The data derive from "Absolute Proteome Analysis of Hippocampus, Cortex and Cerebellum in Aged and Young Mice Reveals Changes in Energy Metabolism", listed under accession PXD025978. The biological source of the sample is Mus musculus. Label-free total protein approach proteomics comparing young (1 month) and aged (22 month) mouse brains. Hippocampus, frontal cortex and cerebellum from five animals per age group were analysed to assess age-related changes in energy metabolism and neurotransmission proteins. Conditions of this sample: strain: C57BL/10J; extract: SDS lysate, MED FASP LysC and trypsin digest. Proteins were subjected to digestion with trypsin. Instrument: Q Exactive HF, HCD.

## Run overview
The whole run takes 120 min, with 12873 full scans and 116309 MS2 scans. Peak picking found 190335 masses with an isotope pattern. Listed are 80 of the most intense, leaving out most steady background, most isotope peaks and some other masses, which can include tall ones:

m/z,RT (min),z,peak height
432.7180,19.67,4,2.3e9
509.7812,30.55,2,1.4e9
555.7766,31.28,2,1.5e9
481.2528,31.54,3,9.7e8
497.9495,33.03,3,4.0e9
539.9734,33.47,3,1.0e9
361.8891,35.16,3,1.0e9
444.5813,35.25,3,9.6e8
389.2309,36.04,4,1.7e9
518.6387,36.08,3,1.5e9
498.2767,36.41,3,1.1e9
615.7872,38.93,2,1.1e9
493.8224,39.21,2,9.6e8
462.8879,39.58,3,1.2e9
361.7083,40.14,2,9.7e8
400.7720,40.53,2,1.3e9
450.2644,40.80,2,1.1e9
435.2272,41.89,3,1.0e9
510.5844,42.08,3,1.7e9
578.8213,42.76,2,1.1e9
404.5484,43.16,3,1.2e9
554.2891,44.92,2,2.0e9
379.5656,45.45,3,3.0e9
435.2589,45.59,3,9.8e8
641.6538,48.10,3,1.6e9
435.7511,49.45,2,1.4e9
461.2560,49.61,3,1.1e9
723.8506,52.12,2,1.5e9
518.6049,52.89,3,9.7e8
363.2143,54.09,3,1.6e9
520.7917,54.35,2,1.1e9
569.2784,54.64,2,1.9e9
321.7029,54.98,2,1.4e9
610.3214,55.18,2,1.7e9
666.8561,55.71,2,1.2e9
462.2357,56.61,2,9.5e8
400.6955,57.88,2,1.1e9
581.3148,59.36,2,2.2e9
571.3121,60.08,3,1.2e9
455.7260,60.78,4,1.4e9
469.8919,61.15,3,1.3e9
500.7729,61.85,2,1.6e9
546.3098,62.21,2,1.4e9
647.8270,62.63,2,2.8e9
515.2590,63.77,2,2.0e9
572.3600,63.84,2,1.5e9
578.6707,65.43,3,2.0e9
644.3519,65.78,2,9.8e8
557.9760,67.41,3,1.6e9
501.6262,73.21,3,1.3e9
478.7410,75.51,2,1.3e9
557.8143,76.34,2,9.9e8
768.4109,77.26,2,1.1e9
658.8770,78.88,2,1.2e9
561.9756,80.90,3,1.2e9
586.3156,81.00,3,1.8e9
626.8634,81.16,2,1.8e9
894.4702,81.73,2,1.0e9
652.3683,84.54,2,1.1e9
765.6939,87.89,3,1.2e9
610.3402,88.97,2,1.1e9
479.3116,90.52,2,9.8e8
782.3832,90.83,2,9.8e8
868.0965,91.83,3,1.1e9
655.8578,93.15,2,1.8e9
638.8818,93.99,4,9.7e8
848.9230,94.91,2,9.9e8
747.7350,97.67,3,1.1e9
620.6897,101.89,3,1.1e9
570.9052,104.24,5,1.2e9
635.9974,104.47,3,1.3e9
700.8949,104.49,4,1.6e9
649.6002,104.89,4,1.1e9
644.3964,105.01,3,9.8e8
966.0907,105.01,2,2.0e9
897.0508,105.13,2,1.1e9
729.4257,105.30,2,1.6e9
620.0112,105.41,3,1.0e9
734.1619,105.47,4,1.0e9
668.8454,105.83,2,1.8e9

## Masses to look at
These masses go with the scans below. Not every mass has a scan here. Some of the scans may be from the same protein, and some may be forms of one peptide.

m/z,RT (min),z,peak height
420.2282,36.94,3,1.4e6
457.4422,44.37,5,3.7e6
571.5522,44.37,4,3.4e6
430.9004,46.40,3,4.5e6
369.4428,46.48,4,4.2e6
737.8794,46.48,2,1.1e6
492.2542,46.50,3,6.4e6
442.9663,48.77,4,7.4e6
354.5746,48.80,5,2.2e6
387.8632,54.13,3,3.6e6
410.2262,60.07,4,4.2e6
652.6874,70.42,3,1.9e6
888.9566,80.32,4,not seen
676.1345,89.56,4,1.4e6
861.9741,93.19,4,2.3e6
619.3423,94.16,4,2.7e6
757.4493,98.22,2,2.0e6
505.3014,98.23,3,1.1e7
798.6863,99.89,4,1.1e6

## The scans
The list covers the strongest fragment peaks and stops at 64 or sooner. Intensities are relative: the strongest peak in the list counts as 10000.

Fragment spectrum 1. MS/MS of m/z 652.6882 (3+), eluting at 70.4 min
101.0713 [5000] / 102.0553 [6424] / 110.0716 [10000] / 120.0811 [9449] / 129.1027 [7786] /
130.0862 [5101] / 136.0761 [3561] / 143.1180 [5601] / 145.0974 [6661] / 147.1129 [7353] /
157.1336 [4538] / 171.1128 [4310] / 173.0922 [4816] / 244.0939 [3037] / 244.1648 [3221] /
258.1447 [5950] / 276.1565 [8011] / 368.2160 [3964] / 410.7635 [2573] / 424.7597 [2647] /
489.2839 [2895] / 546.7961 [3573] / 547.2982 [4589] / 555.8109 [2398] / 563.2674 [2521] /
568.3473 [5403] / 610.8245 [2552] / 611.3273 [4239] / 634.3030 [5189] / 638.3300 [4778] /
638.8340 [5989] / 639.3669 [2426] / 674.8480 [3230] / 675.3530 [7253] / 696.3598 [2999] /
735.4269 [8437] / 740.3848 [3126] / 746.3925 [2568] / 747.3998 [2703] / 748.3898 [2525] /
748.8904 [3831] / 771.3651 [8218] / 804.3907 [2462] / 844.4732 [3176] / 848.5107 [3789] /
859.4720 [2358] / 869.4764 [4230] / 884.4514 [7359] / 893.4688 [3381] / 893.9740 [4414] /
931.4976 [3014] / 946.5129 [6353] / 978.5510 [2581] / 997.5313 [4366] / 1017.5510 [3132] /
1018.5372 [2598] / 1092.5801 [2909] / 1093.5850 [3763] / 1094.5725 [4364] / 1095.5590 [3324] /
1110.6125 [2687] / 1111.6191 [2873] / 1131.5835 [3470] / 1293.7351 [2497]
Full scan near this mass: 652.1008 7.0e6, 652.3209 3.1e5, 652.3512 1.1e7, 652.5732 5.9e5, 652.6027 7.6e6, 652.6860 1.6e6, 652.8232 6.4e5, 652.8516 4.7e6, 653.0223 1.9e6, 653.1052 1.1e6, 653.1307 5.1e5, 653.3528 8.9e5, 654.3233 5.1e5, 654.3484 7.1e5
Leading candidate: VAPEEHPTLLTEAPLNPK
ID confidence: moderate
Also possible: none found
Protein: Actin, alpha cardiac muscle 1 (Actc1, P68033) (or a close relative), if the peptide is right
What each peak is: 102.0553 is imm E; 110.0716 is imm H; 129.1027 is y1-H2O; 130.0862 is y1-NH3; 143.1180 is a2; 147.1129 is y1; 171.1128 is b2; 244.1648 is y2; 568.3473 is y5; 869.4764 is y8; 884.4514 is y16-H2O++; 893.4688 is y16++; 893.9740 is y16++ isotope; 1293.7351 is y12
Probable second peptide in the scan: LAHRVSALEDQQFLIIHATADEK (4+, m/z 652.10): 276.1565 is y2; 563.2674 is y5; 634.3030 is y6; 735.4269 is b7; 771.3651 is y7; 848.5107 is b8; 997.5313 is y9; 1092.5801 is b10; 1110.6125 is y10

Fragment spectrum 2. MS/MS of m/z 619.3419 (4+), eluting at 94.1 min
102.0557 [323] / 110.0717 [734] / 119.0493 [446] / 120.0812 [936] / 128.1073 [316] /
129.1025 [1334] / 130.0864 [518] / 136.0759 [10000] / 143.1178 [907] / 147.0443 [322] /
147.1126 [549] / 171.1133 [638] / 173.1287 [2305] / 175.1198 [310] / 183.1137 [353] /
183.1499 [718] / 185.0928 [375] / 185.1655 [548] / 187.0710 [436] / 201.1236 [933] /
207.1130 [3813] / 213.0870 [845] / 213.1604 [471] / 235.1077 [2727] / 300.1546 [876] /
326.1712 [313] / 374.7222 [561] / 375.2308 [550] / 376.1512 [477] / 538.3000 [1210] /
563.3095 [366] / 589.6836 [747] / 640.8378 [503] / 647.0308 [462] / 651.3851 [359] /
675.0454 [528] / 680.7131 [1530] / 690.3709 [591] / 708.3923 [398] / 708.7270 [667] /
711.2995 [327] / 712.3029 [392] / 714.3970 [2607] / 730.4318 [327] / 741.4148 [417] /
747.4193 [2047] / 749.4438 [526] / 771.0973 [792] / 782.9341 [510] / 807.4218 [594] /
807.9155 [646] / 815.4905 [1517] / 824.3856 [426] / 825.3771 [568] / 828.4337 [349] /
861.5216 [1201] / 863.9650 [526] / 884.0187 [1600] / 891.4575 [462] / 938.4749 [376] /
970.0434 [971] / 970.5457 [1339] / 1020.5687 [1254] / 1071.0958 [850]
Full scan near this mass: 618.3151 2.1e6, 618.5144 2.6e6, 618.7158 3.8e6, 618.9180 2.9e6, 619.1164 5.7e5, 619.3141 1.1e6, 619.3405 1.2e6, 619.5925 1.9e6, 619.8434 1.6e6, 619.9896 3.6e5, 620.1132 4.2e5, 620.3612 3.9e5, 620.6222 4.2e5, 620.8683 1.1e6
Leading candidate: YAVTTGDHGIIRTLDLPIYVTR
ID confidence: very strong
Also possible: none found
Protein: Coatomer subunit alpha (Copa, Q8CIE6)
What each peak is: 110.0717 is imm H; 136.0759 is imm Y; 143.1178 is int(AV-CO); 171.1133 is int(AV); 173.1287 is int(VT-CO); 175.1198 is y1; 183.1137 is int(VT-H2O); 201.1236 is int(VT); 207.1130 is a2; 235.1077 is b2; 326.1712 is int(DLP); 374.7222 is y6++; 538.3000 is y4; 589.6836 is y15+++; 647.0308 is y17+++; 651.3851 is y5; 680.7131 is y18+++; 714.3970 is y19+++; 730.4318 is y12++; 747.4193 is y20+++; 771.0973 is y21+++; 807.4218 is b15++; 815.4905 is y14++; 861.5216 is y7; 863.9650 is b16++; 884.0187 is y15++; 970.0434 is y17++; 970.5457 is y17++ isotope; 1020.5687 is y18++; 1071.0958 is y19++

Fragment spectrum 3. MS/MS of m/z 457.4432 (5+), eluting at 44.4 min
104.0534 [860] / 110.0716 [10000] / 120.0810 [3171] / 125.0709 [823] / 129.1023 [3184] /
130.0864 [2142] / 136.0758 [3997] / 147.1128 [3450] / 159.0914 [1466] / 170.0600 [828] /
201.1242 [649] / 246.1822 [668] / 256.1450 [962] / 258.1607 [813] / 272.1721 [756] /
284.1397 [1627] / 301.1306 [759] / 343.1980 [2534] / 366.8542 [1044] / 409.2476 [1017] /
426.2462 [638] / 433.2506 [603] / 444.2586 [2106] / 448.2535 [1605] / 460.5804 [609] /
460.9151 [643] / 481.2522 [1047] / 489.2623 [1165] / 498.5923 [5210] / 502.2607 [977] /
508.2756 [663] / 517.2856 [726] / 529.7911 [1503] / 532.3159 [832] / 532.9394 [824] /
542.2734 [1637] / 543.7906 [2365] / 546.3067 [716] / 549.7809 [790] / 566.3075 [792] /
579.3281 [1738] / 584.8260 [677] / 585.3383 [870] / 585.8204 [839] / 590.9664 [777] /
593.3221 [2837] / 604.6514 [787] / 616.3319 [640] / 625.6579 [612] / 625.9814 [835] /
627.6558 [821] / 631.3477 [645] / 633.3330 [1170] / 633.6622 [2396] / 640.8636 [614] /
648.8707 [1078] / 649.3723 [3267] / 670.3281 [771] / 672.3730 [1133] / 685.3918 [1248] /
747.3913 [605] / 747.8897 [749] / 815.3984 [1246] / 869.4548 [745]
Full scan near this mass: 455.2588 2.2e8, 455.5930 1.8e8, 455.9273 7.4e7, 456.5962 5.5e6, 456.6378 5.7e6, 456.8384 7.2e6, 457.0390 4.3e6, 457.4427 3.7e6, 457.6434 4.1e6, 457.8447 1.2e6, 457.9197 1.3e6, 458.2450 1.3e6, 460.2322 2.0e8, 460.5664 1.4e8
Leading candidate: LERERPAYAVHGNMLHYVK
ID confidence: very strong
Also possible: none found
Protein: Coatomer subunit alpha (Copa, Q8CIE6)
What each peak is: 104.0534 is imm M; 110.0716 is imm H; 129.1023 is y1-H2O; 130.0864 is y1-NH3; 136.0758 is imm Y; 147.1128 is y1; 246.1822 is y2; 301.1306 is int(HY); 366.8542 is y9+++; 409.2476 is y3; 460.5804 is b12+++; 460.9151 is b12+++ isotope; 481.2522 is y8++; 498.5923 is b13+++; 508.2756 is b8++; 542.2734 is b14+++; 543.7906 is b9++; 546.3067 is y4; 549.7809 is y9++; 593.3221 is b10++; 625.6579 is b16+++; 747.3913 is b13++; 747.8897 is b13++ isotope; 869.4548 is b15++

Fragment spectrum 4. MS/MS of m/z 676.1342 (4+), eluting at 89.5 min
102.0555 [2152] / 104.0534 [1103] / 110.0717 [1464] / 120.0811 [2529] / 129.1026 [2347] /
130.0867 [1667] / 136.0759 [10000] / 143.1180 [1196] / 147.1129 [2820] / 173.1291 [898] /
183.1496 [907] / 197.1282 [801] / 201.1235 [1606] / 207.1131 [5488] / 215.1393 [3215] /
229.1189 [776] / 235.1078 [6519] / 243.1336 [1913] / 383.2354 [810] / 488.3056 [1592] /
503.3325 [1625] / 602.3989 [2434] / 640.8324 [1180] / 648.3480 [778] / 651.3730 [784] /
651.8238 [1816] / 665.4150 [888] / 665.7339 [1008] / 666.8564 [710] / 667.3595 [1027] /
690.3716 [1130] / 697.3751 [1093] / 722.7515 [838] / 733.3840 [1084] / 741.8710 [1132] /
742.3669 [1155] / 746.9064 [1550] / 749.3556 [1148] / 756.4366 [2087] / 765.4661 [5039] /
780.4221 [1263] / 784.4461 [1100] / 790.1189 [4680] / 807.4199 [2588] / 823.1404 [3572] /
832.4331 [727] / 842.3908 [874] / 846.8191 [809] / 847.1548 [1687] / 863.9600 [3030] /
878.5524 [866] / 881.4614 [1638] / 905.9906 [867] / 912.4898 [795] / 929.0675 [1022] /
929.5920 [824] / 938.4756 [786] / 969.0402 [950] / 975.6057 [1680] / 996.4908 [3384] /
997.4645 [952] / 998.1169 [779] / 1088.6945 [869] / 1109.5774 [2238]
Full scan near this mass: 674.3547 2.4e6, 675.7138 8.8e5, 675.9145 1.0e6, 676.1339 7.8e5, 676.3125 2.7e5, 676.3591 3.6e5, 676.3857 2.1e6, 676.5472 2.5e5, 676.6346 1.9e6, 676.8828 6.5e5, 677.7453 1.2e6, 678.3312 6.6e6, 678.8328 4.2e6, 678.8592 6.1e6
Relative to scan 2, the neutral mass is about 227.17 Da heavier. The peaks in common include scan 2's b2, b15++ and b16++. Moved by the same mass, divided by the ion's charge: scan 2's y4 to 765.4661 (y6 here), y5 to 878.5524 (y7 here), y6++ to 488.3056 (y8++ here), y7 to 1088.6945 (y9 here), y14++ to 929.0675 (y16++ here).
Leading candidate: YAVTTGDHGIIRTLDLPIYVTRVK
ID confidence: very strong
Also possible: none found
Protein: Coatomer subunit alpha (Copa, Q8CIE6)
What each peak is: 110.0717 is imm H; 129.1026 is y1-H2O; 130.0867 is y1-NH3; 136.0759 is imm Y; 147.1129 is y1; 173.1291 is int(VT-CO); 197.1282 is int(TL-H2O); 201.1235 is int(VT); 207.1131 is a2; 215.1393 is int(TL); 229.1189 is int(LD); 235.1078 is b2; 383.2354 is y6++; 488.3056 is y8++; 503.3325 is y4; 602.3989 is y5; 722.7515 is y19+++; 756.4366 is y20+++; 765.4661 is y6; 790.1189 is y21+++; 807.4199 is b15++; 823.1404 is y22+++; 846.8191 is y23+++; 847.1548 is y23+++ isotope; 863.9600 is b16++; 878.5524 is y7; 912.4898 is b17++; 929.0675 is y16++; 969.0402 is b18++; 975.6057 is y8; 997.4645 is b10-H2O; 1088.6945 is y9

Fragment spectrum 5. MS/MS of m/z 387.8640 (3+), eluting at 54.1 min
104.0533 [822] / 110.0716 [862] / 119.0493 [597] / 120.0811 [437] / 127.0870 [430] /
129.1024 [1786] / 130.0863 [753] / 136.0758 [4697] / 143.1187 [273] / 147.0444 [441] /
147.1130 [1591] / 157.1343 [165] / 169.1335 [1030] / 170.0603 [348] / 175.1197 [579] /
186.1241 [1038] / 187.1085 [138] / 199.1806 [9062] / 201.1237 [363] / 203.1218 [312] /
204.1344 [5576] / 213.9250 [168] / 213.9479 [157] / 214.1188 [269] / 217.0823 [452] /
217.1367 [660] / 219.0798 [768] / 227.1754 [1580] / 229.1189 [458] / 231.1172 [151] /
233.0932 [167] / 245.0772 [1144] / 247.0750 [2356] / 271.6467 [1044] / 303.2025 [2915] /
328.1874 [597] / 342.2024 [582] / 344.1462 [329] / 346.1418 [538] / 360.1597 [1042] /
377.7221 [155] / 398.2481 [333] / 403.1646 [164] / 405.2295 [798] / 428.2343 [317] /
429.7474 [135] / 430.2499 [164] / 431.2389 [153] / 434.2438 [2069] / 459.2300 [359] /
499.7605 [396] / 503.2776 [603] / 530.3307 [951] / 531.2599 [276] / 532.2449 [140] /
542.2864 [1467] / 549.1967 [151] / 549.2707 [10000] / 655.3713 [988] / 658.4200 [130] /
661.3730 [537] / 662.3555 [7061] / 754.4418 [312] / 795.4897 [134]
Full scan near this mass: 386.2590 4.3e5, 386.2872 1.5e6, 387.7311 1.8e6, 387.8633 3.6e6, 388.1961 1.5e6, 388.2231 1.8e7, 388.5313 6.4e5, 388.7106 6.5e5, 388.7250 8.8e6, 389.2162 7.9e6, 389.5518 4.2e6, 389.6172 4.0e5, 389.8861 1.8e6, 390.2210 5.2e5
Leading candidate: YDEVLHMVR
ID confidence: very strong
Also possible: none found
Protein: Coatomer subunit alpha (Copa, Q8CIE6)
What each peak is: 104.0533 is imm M; 110.0716 is imm H; 136.0758 is imm Y; 175.1197 is y1; 271.6467 is y4++; 328.1874 is y5++; 377.7221 is y6++; 405.2295 is y3; 499.7605 is y8++; 542.2864 is y4; 655.3713 is y5; 754.4418 is y6

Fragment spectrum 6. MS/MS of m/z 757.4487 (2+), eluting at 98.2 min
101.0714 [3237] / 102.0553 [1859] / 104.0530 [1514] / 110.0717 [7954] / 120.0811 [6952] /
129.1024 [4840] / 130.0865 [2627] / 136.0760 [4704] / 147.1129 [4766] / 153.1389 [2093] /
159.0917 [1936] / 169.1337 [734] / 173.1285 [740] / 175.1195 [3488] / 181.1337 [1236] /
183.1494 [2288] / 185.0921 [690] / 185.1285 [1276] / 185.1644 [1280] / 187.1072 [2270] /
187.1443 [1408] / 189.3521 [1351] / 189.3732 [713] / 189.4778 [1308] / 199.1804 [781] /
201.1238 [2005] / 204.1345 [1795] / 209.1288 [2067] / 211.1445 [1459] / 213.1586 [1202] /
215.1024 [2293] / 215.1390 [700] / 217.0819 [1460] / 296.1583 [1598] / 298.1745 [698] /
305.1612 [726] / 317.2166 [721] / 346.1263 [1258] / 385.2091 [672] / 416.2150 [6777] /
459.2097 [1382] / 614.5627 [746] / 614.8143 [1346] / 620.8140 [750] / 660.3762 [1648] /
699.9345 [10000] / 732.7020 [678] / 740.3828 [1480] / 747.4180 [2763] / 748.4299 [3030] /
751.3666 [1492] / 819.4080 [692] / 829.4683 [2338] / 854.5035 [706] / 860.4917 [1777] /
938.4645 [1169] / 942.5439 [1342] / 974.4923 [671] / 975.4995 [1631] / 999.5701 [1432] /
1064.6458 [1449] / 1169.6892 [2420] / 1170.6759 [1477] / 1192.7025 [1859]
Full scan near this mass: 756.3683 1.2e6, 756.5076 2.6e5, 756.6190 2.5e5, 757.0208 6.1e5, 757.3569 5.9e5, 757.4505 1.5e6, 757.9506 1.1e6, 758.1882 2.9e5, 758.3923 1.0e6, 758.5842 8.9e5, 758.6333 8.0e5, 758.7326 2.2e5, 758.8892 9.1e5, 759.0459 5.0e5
Leading candidate: DVIGLRISPLQFR
ID confidence: very strong
Also possible: none found
Protein: Coatomer subunit alpha (Copa, Q8CIE6)
What each peak is: 101.0714 is imm Q; 120.0811 is imm F; 175.1195 is y1; 187.1072 is a2; 215.1024 is b2; 298.1745 is int(ISP); 305.1612 is y2-NH3; 385.2091 is b4; 660.3762 is y5; 699.9345 is y12++; 747.4180 is y6; 748.4299 is precursor-H2O++; 854.5035 is b8; 860.4917 is y7; 999.5701 is y8-NH3; 1064.6458 is b10; 1169.6892 is y10-NH3; 1192.7025 is b11

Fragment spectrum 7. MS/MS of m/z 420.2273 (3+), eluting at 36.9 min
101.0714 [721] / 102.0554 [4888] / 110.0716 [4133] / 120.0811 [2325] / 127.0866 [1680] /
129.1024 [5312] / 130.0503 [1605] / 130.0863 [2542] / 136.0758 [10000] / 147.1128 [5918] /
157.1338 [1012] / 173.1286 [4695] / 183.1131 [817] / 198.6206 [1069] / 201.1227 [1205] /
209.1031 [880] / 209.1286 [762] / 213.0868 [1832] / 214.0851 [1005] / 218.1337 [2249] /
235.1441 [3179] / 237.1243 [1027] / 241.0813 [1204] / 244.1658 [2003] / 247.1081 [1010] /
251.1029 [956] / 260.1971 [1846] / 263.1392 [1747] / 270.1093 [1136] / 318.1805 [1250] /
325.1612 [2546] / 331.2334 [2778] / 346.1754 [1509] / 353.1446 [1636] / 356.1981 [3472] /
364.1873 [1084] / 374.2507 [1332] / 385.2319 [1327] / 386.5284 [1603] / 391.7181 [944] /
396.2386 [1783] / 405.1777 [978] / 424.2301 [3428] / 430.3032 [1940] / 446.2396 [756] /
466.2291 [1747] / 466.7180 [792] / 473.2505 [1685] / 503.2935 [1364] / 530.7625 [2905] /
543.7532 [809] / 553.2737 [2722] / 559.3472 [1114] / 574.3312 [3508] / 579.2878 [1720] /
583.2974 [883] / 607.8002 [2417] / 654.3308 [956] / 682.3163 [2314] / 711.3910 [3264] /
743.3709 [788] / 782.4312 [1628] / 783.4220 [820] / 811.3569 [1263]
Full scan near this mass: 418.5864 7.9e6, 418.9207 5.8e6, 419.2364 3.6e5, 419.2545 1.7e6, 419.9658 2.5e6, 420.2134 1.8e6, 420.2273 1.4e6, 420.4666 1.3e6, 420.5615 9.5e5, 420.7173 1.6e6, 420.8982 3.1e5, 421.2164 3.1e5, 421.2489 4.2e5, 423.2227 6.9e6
Leading candidate: EGRVEEEVALK
ID confidence: very strong
Also possible: none found
Protein: Serine/threonine-protein phosphatase 2B catalytic subunit gamma isoform (Ppp3cc, P48455)
What each peak is: 102.0554 is a1; 129.1024 is y1-H2O; 130.0863 is y1-NH3; 147.1128 is y1; 260.1971 is y2; 325.1612 is b3-H2O; 331.2334 is y3; 424.2301 is b4-H2O; 430.3032 is y4; 553.2737 is b5-H2O; 559.3472 is y5; 682.3163 is b6-H2O; 811.3569 is b7-H2O
Probable second peptide in the scan: VYTVGPDYAHAEARK (4+, m/z 419.96): 263.1392 is b2; 364.1873 is b3; 374.2507 is y3; 503.2935 is y4; 574.3312 is y5; 711.3910 is y6; 782.4312 is y7

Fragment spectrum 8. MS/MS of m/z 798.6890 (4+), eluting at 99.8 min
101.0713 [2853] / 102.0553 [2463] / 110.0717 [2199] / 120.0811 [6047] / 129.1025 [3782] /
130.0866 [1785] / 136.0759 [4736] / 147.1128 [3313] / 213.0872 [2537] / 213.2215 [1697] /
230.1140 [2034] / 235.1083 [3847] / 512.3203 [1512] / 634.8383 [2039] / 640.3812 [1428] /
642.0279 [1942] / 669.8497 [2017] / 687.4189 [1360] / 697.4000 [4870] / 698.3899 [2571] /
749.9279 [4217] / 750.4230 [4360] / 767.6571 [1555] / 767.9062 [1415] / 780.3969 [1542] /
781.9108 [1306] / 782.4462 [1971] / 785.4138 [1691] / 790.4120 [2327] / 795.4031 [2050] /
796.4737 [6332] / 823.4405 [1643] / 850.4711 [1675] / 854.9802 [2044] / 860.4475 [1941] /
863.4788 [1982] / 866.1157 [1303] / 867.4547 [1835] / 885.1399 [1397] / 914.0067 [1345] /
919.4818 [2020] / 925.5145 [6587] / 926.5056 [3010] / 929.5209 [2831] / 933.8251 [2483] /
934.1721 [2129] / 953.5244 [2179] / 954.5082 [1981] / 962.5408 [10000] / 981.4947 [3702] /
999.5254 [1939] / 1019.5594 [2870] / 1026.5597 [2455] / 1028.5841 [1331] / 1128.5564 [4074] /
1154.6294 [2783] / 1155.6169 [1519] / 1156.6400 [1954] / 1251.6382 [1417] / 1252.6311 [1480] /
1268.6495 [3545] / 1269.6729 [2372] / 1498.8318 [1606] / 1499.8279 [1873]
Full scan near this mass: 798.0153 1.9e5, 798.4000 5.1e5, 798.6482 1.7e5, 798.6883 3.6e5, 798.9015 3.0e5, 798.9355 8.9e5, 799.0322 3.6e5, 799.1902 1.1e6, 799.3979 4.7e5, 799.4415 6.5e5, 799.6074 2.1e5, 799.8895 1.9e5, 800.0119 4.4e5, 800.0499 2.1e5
Leading candidate: RLLEQGVETQNPTQVGTALQVFHNLGTLK
ID confidence: very strong
Also possible: none found
Protein: Conserved oligomeric Golgi complex subunit 5 (Cog5, Q8C0L8)
What each peak is: 101.0713 is imm Q; 102.0553 is imm E; 110.0717 is imm H; 120.0811 is imm F; 129.1025 is y1-H2O; 130.0866 is y1-NH3; 147.1128 is y1; 230.1140 is int(TQ); 512.3203 is b4; 634.8383 is b11++; 640.3812 is b5; 642.0279 is y18+++; 697.4000 is b6; 749.9279 is y14++; 750.4230 is y14++ isotope; 782.4462 is y7; 796.4737 is b7; 854.9802 is y16-NH3++; 863.4788 is y16++; 867.4547 is b16-NH3++; 914.0067 is y17++; 925.5145 is b8; 929.5209 is y8; 953.5244 is y18-H2O++; 962.5408 is y18++; 1019.5594 is y19++; 1026.5597 is b9; 1028.5841 is y9; 1154.6294 is b10; 1156.6400 is y10; 1251.6382 is b11-NH3; 1252.6311 is b11-NH3 isotope; 1268.6495 is b11; 1498.8318 is y14; 1499.8279 is y14 isotope

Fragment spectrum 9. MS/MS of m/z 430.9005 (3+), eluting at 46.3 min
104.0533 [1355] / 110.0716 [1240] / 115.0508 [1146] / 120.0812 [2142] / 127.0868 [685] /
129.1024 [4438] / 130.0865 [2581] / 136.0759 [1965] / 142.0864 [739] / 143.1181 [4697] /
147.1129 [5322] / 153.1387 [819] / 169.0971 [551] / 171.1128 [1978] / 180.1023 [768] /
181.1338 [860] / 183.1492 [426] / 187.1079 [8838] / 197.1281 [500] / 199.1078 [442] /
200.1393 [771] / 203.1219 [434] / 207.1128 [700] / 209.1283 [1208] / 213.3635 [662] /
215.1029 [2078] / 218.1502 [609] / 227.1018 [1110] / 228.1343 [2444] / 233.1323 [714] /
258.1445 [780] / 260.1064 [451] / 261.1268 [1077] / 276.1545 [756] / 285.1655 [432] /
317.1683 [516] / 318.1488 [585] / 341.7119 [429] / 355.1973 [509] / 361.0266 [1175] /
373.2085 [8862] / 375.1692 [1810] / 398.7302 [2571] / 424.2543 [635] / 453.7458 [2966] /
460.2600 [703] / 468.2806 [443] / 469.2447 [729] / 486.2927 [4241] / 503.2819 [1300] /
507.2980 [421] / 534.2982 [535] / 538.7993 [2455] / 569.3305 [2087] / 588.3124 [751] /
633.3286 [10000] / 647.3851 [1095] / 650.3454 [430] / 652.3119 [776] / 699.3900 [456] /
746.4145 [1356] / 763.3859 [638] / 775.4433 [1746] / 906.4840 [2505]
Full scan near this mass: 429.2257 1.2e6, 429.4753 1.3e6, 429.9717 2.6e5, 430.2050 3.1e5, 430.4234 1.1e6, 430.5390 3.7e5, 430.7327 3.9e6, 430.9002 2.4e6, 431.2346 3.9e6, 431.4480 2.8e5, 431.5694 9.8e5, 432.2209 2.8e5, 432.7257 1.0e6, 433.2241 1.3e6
Leading candidate: DVAVMQLRSGSK
ID confidence: very strong
Also possible: none found
Protein: Coatomer subunit alpha (Copa, Q8CIE6)
What each peak is: 104.0533 is imm M; 129.1024 is y1-H2O; 130.0865 is y1-NH3; 147.1129 is y1; 187.1079 is a2; 215.1029 is b2; 258.1445 is a3; 453.7458 is y8++; 503.2819 is y9++; 534.2982 is y5; 538.7993 is y10++; 647.3851 is y6; 775.4433 is y7; 906.4840 is y8
Probable second peptide in the scan: GGIM[Oxidation]LPEK (2+, m/z 430.73): 115.0508 is b2; 228.1343 is b3; 276.1545 is y2; 373.2085 is y3; 375.1692 is b4; 486.2927 is y4; 633.3286 is y5; 746.4145 is y6

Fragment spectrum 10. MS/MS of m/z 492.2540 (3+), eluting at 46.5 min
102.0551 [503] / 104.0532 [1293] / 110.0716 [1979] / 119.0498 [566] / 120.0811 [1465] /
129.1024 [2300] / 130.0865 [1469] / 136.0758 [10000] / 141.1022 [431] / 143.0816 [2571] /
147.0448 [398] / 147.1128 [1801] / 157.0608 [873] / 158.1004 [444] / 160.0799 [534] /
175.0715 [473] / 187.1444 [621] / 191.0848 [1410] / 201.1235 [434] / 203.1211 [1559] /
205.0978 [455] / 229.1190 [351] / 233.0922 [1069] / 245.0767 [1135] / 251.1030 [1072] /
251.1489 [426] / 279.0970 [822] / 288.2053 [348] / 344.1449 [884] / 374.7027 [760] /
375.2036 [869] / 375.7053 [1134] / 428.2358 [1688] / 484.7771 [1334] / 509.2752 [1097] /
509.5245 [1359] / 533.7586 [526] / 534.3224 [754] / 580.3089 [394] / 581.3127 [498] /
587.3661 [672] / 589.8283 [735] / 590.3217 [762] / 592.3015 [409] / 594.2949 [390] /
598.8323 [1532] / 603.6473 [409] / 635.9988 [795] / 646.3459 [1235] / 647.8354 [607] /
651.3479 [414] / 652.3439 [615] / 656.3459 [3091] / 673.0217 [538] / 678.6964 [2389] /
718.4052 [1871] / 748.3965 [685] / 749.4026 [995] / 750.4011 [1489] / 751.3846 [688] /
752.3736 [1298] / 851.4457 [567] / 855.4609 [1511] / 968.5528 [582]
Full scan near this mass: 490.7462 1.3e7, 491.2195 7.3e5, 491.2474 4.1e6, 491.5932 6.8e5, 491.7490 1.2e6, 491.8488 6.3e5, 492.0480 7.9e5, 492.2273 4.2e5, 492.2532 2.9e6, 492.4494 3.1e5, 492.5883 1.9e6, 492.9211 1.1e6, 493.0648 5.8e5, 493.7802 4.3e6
Relative to scan 5, the neutral mass is about 313.17 Da heavier. Shifted by that mass, divided by the ion's charge: scan 5's y3 to 718.4052 (y6 here), y4 to 855.4609 (y7 here), y4++ to 428.2358 (y7++ here), y5 to 968.5528 (y8 here), y5++ to 484.7771 (y8++ here).
Leading candidate: YDEVLHMVRNAK
ID confidence: very strong
Also possible: none found
Protein: Coatomer subunit alpha (Copa, Q8CIE6)
What each peak is: 102.0551 is imm E; 104.0532 is imm M; 110.0716 is imm H; 129.1024 is y1-H2O; 130.0865 is y1-NH3; 136.0758 is imm Y; 147.1128 is y1; 201.1235 is y2-NH3; 229.1190 is int(EV); 245.0767 is int(DE); 251.1030 is a2; 251.1489 is int(LH); 279.0970 is b2; 344.1449 is int(DEV); 428.2358 is y7++; 484.7771 is y8++; 587.3661 is y5; 589.8283 is y10-H2O++; 590.3217 is y10-NH3++; 598.8323 is y10++; 647.8354 is y11-NH3++; 656.3459 is y11++; 718.4052 is y6; 855.4609 is y7; 968.5528 is y8

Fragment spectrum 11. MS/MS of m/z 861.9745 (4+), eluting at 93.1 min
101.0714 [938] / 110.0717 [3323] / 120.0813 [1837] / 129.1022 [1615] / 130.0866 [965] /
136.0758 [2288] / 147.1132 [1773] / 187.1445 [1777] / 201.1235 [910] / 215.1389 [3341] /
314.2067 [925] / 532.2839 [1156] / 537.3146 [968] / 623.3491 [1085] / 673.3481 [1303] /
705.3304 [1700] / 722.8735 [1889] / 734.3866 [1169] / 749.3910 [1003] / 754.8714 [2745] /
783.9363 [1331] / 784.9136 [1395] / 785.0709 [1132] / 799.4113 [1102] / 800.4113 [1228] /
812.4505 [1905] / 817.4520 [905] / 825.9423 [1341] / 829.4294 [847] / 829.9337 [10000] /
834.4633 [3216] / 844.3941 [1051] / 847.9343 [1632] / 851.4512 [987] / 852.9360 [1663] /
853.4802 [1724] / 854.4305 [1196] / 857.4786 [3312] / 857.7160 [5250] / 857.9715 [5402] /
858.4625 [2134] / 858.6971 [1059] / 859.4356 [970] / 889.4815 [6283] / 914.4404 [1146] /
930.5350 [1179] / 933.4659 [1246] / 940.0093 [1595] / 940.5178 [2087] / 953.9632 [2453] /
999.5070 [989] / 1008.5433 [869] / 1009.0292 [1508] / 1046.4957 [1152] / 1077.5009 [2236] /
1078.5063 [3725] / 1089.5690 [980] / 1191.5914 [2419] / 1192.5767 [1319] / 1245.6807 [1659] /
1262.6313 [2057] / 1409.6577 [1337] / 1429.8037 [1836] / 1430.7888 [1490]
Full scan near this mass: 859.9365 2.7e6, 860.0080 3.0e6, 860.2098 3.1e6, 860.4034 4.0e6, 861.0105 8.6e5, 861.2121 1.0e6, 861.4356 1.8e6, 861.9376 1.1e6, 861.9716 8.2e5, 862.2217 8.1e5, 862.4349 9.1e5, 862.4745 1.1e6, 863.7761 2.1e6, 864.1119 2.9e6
Leading candidate: no reliable match
Seems to contain ions of: TLVM[Oxidation]AIYDFDRFSK (2+, m/z 861.44): 147.1132 is y1; 215.1389 is b2; 314.2067 is b3; 532.2839 is b5; 537.3146 is y4; 799.4113 is y6; 914.4404 is y7; 1077.5009 is y8

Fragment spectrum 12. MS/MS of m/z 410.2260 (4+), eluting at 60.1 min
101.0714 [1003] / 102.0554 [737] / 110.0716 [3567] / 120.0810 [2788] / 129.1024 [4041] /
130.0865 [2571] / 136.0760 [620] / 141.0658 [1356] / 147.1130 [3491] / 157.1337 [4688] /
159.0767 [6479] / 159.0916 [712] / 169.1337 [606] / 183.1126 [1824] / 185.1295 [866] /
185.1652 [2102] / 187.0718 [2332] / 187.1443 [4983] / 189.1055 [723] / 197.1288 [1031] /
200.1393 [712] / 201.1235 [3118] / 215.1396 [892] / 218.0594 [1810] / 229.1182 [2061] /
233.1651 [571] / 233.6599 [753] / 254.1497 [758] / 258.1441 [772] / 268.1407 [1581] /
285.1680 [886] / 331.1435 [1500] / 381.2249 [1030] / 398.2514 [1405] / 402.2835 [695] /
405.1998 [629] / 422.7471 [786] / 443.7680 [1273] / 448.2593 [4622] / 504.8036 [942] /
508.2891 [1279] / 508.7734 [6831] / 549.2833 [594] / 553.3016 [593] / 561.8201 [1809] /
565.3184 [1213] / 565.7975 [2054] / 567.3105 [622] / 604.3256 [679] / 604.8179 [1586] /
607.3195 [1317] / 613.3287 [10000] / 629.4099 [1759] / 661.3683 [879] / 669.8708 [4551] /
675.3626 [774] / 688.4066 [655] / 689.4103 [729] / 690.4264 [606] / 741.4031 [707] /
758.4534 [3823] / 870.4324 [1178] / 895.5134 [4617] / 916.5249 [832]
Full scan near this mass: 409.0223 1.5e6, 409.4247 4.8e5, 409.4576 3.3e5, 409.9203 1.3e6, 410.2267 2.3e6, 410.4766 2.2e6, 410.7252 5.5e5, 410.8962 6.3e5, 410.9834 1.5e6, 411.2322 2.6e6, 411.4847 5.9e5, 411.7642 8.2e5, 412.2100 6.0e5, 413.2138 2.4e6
Leading candidate: LDALCNIHENIRVK
ID confidence: very strong
Also possible: none found
Protein: Coatomer subunit alpha (Copa, Q8CIE6)
What each peak is: 102.0554 is imm E; 110.0716 is imm H; 129.1024 is y1-H2O; 130.0865 is y1-NH3; 147.1130 is y1; 157.1337 is int(AL-CO); 159.0767 is int(DA-CO); 185.1295 is int(AL); 187.0718 is int(DA); 201.1235 is a2; 218.0594 is int(CN); 229.1182 is b2; 331.1435 is int(LCN); 402.2835 is y3; 448.2593 is y7++; 504.8036 is y8++; 561.8201 is y9++; 604.3256 is y10-H2O++; 604.8179 is y10-NH3++; 613.3287 is y10++; 629.4099 is y5; 669.8708 is y11++; 758.4534 is y6; 895.5134 is y7

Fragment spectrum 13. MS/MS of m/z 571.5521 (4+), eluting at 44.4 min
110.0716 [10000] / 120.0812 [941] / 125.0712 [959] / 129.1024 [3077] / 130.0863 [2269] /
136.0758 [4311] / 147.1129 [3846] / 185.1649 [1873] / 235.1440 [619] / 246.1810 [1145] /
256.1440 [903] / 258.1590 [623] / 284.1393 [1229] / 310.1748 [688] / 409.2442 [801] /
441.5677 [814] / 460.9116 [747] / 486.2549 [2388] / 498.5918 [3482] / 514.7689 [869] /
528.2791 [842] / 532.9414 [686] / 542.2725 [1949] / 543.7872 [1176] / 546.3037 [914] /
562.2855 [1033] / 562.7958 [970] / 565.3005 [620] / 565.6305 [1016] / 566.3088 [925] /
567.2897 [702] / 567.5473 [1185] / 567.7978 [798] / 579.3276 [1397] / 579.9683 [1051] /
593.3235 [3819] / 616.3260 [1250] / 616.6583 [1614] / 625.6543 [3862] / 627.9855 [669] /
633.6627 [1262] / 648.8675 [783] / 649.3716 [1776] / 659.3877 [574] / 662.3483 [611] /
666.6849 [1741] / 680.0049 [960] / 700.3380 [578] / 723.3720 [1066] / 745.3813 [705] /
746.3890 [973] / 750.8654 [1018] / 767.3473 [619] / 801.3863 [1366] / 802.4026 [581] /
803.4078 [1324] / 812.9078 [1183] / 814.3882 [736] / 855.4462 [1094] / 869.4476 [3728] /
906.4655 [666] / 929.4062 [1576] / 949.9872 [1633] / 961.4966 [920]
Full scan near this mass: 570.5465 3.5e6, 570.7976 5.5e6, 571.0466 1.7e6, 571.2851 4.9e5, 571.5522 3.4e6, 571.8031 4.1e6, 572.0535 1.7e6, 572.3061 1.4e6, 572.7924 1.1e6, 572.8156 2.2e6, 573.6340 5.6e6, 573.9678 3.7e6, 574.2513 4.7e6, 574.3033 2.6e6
Same neutral mass as scan 3, in a different charge state and at about the same time. Recurring here: that scan's b13+++, b14+++, b15++, b16+++, y1, y2, y3 and y4.
Leading candidate: LERERPAYAVHGNMLHYVK
ID confidence: very strong
Also possible: none found
Protein: Coatomer subunit alpha (Copa, Q8CIE6)
What each peak is: 110.0716 is imm H; 129.1024 is y1-H2O; 130.0863 is y1-NH3; 136.0758 is imm Y; 147.1129 is y1; 246.1810 is y2; 409.2442 is y3; 441.5677 is b11+++; 498.5918 is b13+++; 528.2791 is b4; 542.2725 is b14+++; 543.7872 is b9++; 546.3037 is y4; 567.2897 is precursor-NH3++++; 579.9683 is b15+++; 593.3235 is b10++; 625.6543 is b16+++; 659.3877 is y5; 680.0049 is b17+++; 812.9078 is b14++; 869.4476 is b15++; 961.4966 is y8

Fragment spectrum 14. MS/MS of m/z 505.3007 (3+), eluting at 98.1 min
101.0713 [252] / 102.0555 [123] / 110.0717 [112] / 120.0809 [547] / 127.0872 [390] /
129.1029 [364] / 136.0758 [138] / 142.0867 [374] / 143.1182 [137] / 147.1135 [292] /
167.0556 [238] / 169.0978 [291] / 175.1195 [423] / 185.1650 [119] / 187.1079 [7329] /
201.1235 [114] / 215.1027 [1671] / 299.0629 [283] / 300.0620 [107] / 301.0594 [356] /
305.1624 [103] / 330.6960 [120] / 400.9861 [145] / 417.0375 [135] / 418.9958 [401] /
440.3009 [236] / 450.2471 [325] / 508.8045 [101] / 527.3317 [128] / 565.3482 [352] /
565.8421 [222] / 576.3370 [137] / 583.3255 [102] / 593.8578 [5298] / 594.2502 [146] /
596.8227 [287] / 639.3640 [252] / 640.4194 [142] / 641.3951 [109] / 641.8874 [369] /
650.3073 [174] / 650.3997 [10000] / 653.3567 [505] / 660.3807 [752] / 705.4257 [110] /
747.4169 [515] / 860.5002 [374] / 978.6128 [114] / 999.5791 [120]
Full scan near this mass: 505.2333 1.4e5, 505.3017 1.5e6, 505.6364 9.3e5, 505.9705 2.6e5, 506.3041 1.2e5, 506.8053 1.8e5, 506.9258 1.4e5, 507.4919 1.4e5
Same neutral mass as scan 6, at another charge and at about the same time. The peaks in common include that scan's b2, y1, y5, y6 and y7.
Leading candidate: DVIGLRISPLQFR
ID confidence: very strong
Also possible: none found
Protein: Coatomer subunit alpha (Copa, Q8CIE6)
What each peak is: 101.0713 is imm Q; 120.0809 is imm F; 175.1195 is y1; 187.1079 is a2; 201.1235 is int(IS); 215.1027 is b2; 305.1624 is y2-NH3; 330.6960 is y5++; 440.3009 is int(IGLR); 450.2471 is y3; 508.8045 is y8++; 565.3482 is y9++; 593.8578 is y10++; 641.3951 is y11-H2O++; 641.8874 is y11-NH3++; 650.3997 is y11++; 660.3807 is y5; 747.4169 is y6; 860.5002 is y7; 999.5791 is y8-NH3

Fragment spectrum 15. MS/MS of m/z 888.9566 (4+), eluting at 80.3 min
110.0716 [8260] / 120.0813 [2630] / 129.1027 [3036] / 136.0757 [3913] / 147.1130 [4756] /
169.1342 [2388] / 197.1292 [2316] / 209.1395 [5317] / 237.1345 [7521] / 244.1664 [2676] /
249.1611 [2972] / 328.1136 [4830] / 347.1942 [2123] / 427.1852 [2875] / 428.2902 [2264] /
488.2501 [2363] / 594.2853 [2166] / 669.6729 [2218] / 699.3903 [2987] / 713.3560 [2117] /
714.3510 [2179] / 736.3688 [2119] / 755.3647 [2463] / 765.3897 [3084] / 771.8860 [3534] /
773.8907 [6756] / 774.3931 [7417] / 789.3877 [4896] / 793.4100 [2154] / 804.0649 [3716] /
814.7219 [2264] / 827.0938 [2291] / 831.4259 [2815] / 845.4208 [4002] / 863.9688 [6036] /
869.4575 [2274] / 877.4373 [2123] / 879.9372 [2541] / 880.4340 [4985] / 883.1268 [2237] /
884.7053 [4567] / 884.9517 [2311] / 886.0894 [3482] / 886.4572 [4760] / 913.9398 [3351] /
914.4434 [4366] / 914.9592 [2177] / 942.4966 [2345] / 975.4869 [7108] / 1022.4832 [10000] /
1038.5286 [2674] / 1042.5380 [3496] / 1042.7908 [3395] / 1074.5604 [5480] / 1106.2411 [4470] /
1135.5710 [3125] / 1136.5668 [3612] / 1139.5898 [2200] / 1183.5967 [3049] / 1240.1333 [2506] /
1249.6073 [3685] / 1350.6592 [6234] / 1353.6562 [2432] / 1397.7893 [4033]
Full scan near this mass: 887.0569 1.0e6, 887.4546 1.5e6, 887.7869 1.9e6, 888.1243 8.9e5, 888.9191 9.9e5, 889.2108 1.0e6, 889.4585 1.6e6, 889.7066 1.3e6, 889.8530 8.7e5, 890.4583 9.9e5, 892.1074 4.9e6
Leading candidate: HVLEGHDRGVNWAAFHPTMPLIVSGADDRQVK
ID confidence: strong
Also possible: none found
Protein: Coatomer subunit alpha (Copa, Q8CIE6)
What each peak is: 110.0716 is imm H; 120.0813 is imm F; 129.1027 is y1-H2O; 147.1130 is y1; 209.1395 is a2; 237.1345 is b2; 488.2501 is y9++; 699.3903 is y13++; 736.3688 is b13++; 771.8860 is b14++; 789.3877 is b21+++; 827.0938 is b22+++; 831.4259 is y7; 845.4208 is b15++; 863.9688 is y16++; 884.7053 is precursor-NH3++++; 884.9517 is precursor-NH3++++ isotope; 913.9398 is b16++; 914.4434 is b16++ isotope; 975.4869 is y9; 1074.5604 is y10; 1106.2411 is y30+++; 1183.5967 is b21++; 1240.1333 is b22++; 1397.7893 is y13

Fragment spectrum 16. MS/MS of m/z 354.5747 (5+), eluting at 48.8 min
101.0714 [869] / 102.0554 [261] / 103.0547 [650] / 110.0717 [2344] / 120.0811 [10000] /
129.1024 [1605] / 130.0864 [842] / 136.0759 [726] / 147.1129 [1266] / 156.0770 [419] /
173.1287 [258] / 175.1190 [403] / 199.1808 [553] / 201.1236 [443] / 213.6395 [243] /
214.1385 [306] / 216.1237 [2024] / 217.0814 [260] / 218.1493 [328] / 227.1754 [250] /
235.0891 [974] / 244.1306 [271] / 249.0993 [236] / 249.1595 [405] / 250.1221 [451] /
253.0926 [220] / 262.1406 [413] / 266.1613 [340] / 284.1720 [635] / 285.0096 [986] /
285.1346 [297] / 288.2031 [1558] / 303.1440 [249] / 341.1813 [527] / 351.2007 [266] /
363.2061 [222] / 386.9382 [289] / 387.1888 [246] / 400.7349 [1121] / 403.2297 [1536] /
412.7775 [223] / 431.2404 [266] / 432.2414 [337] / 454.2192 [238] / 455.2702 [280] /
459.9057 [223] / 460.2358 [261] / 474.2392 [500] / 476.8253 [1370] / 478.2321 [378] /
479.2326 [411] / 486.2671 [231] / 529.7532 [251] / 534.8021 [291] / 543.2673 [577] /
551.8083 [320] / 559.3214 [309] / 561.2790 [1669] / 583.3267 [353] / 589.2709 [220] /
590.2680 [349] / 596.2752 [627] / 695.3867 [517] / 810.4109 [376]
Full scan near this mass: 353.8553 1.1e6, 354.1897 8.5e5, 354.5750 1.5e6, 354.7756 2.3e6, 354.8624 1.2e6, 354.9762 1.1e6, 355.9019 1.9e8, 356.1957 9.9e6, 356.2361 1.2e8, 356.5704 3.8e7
Leading candidate: FDEHDGPVRGIDFHK
ID confidence: strong
Also possible: none found
Protein: Coatomer subunit alpha (Copa, Q8CIE6)
What each peak is: 102.0554 is imm E; 110.0717 is imm H; 120.0811 is imm F; 129.1024 is y1-H2O; 130.0864 is y1-NH3; 147.1129 is y1; 216.1237 is y3++; 266.1613 is y2-H2O; 284.1720 is y2; 431.2404 is y3; 459.9057 is y12+++; 460.2358 is y12+++ isotope; 534.8021 is y9++

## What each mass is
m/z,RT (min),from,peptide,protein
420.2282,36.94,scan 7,EGRVEEEVALK,Ppp3cc
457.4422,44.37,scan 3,LERERPAYAVHGNMLHYVK,Copa
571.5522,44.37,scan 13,LERERPAYAVHGNMLHYVK,Copa
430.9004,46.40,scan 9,DVAVMQLRSGSK,Copa
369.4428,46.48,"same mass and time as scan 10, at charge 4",YDEVLHMVRNAK,Copa
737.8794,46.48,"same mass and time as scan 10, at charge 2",YDEVLHMVRNAK,Copa
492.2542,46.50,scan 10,YDEVLHMVRNAK,Copa
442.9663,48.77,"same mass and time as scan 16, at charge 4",FDEHDGPVRGIDFHK,Copa
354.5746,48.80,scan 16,FDEHDGPVRGIDFHK,Copa
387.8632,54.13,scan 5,YDEVLHMVR,Copa
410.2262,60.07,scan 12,LDALCNIHENIRVK,Copa
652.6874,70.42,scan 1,VAPEEHPTLLTEAPLNPK (uncertain),"Actc1 (or a close relative), if the peptide is right"
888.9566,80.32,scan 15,HVLEGHDRGVNWAAFHPTMPLIVSGADDRQVK,Copa
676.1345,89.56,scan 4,YAVTTGDHGIIRTLDLPIYVTRVK,Copa
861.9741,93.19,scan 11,unlabelled,-
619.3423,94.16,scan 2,YAVTTGDHGIIRTLDLPIYVTR,Copa
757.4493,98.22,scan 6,DVIGLRISPLQFR,Copa
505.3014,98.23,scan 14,DVIGLRISPLQFR,Copa
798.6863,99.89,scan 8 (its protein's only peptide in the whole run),RLLEQGVETQNPTQVGTALQVFHNLGTLK,Cog5 (rests on one peptide)

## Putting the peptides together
- Scans 2, 3, 4, 5, 6, 9, 10, 12, 13, 14, 15 and 16: 10 peptides of Coatomer subunit alpha (Copa, Q8CIE6). These scans cover residues 47-61, 199-230, 319-337, 351-362, 518-531, 551-574, 608-619 and 1212-1224 of its 1224 residues.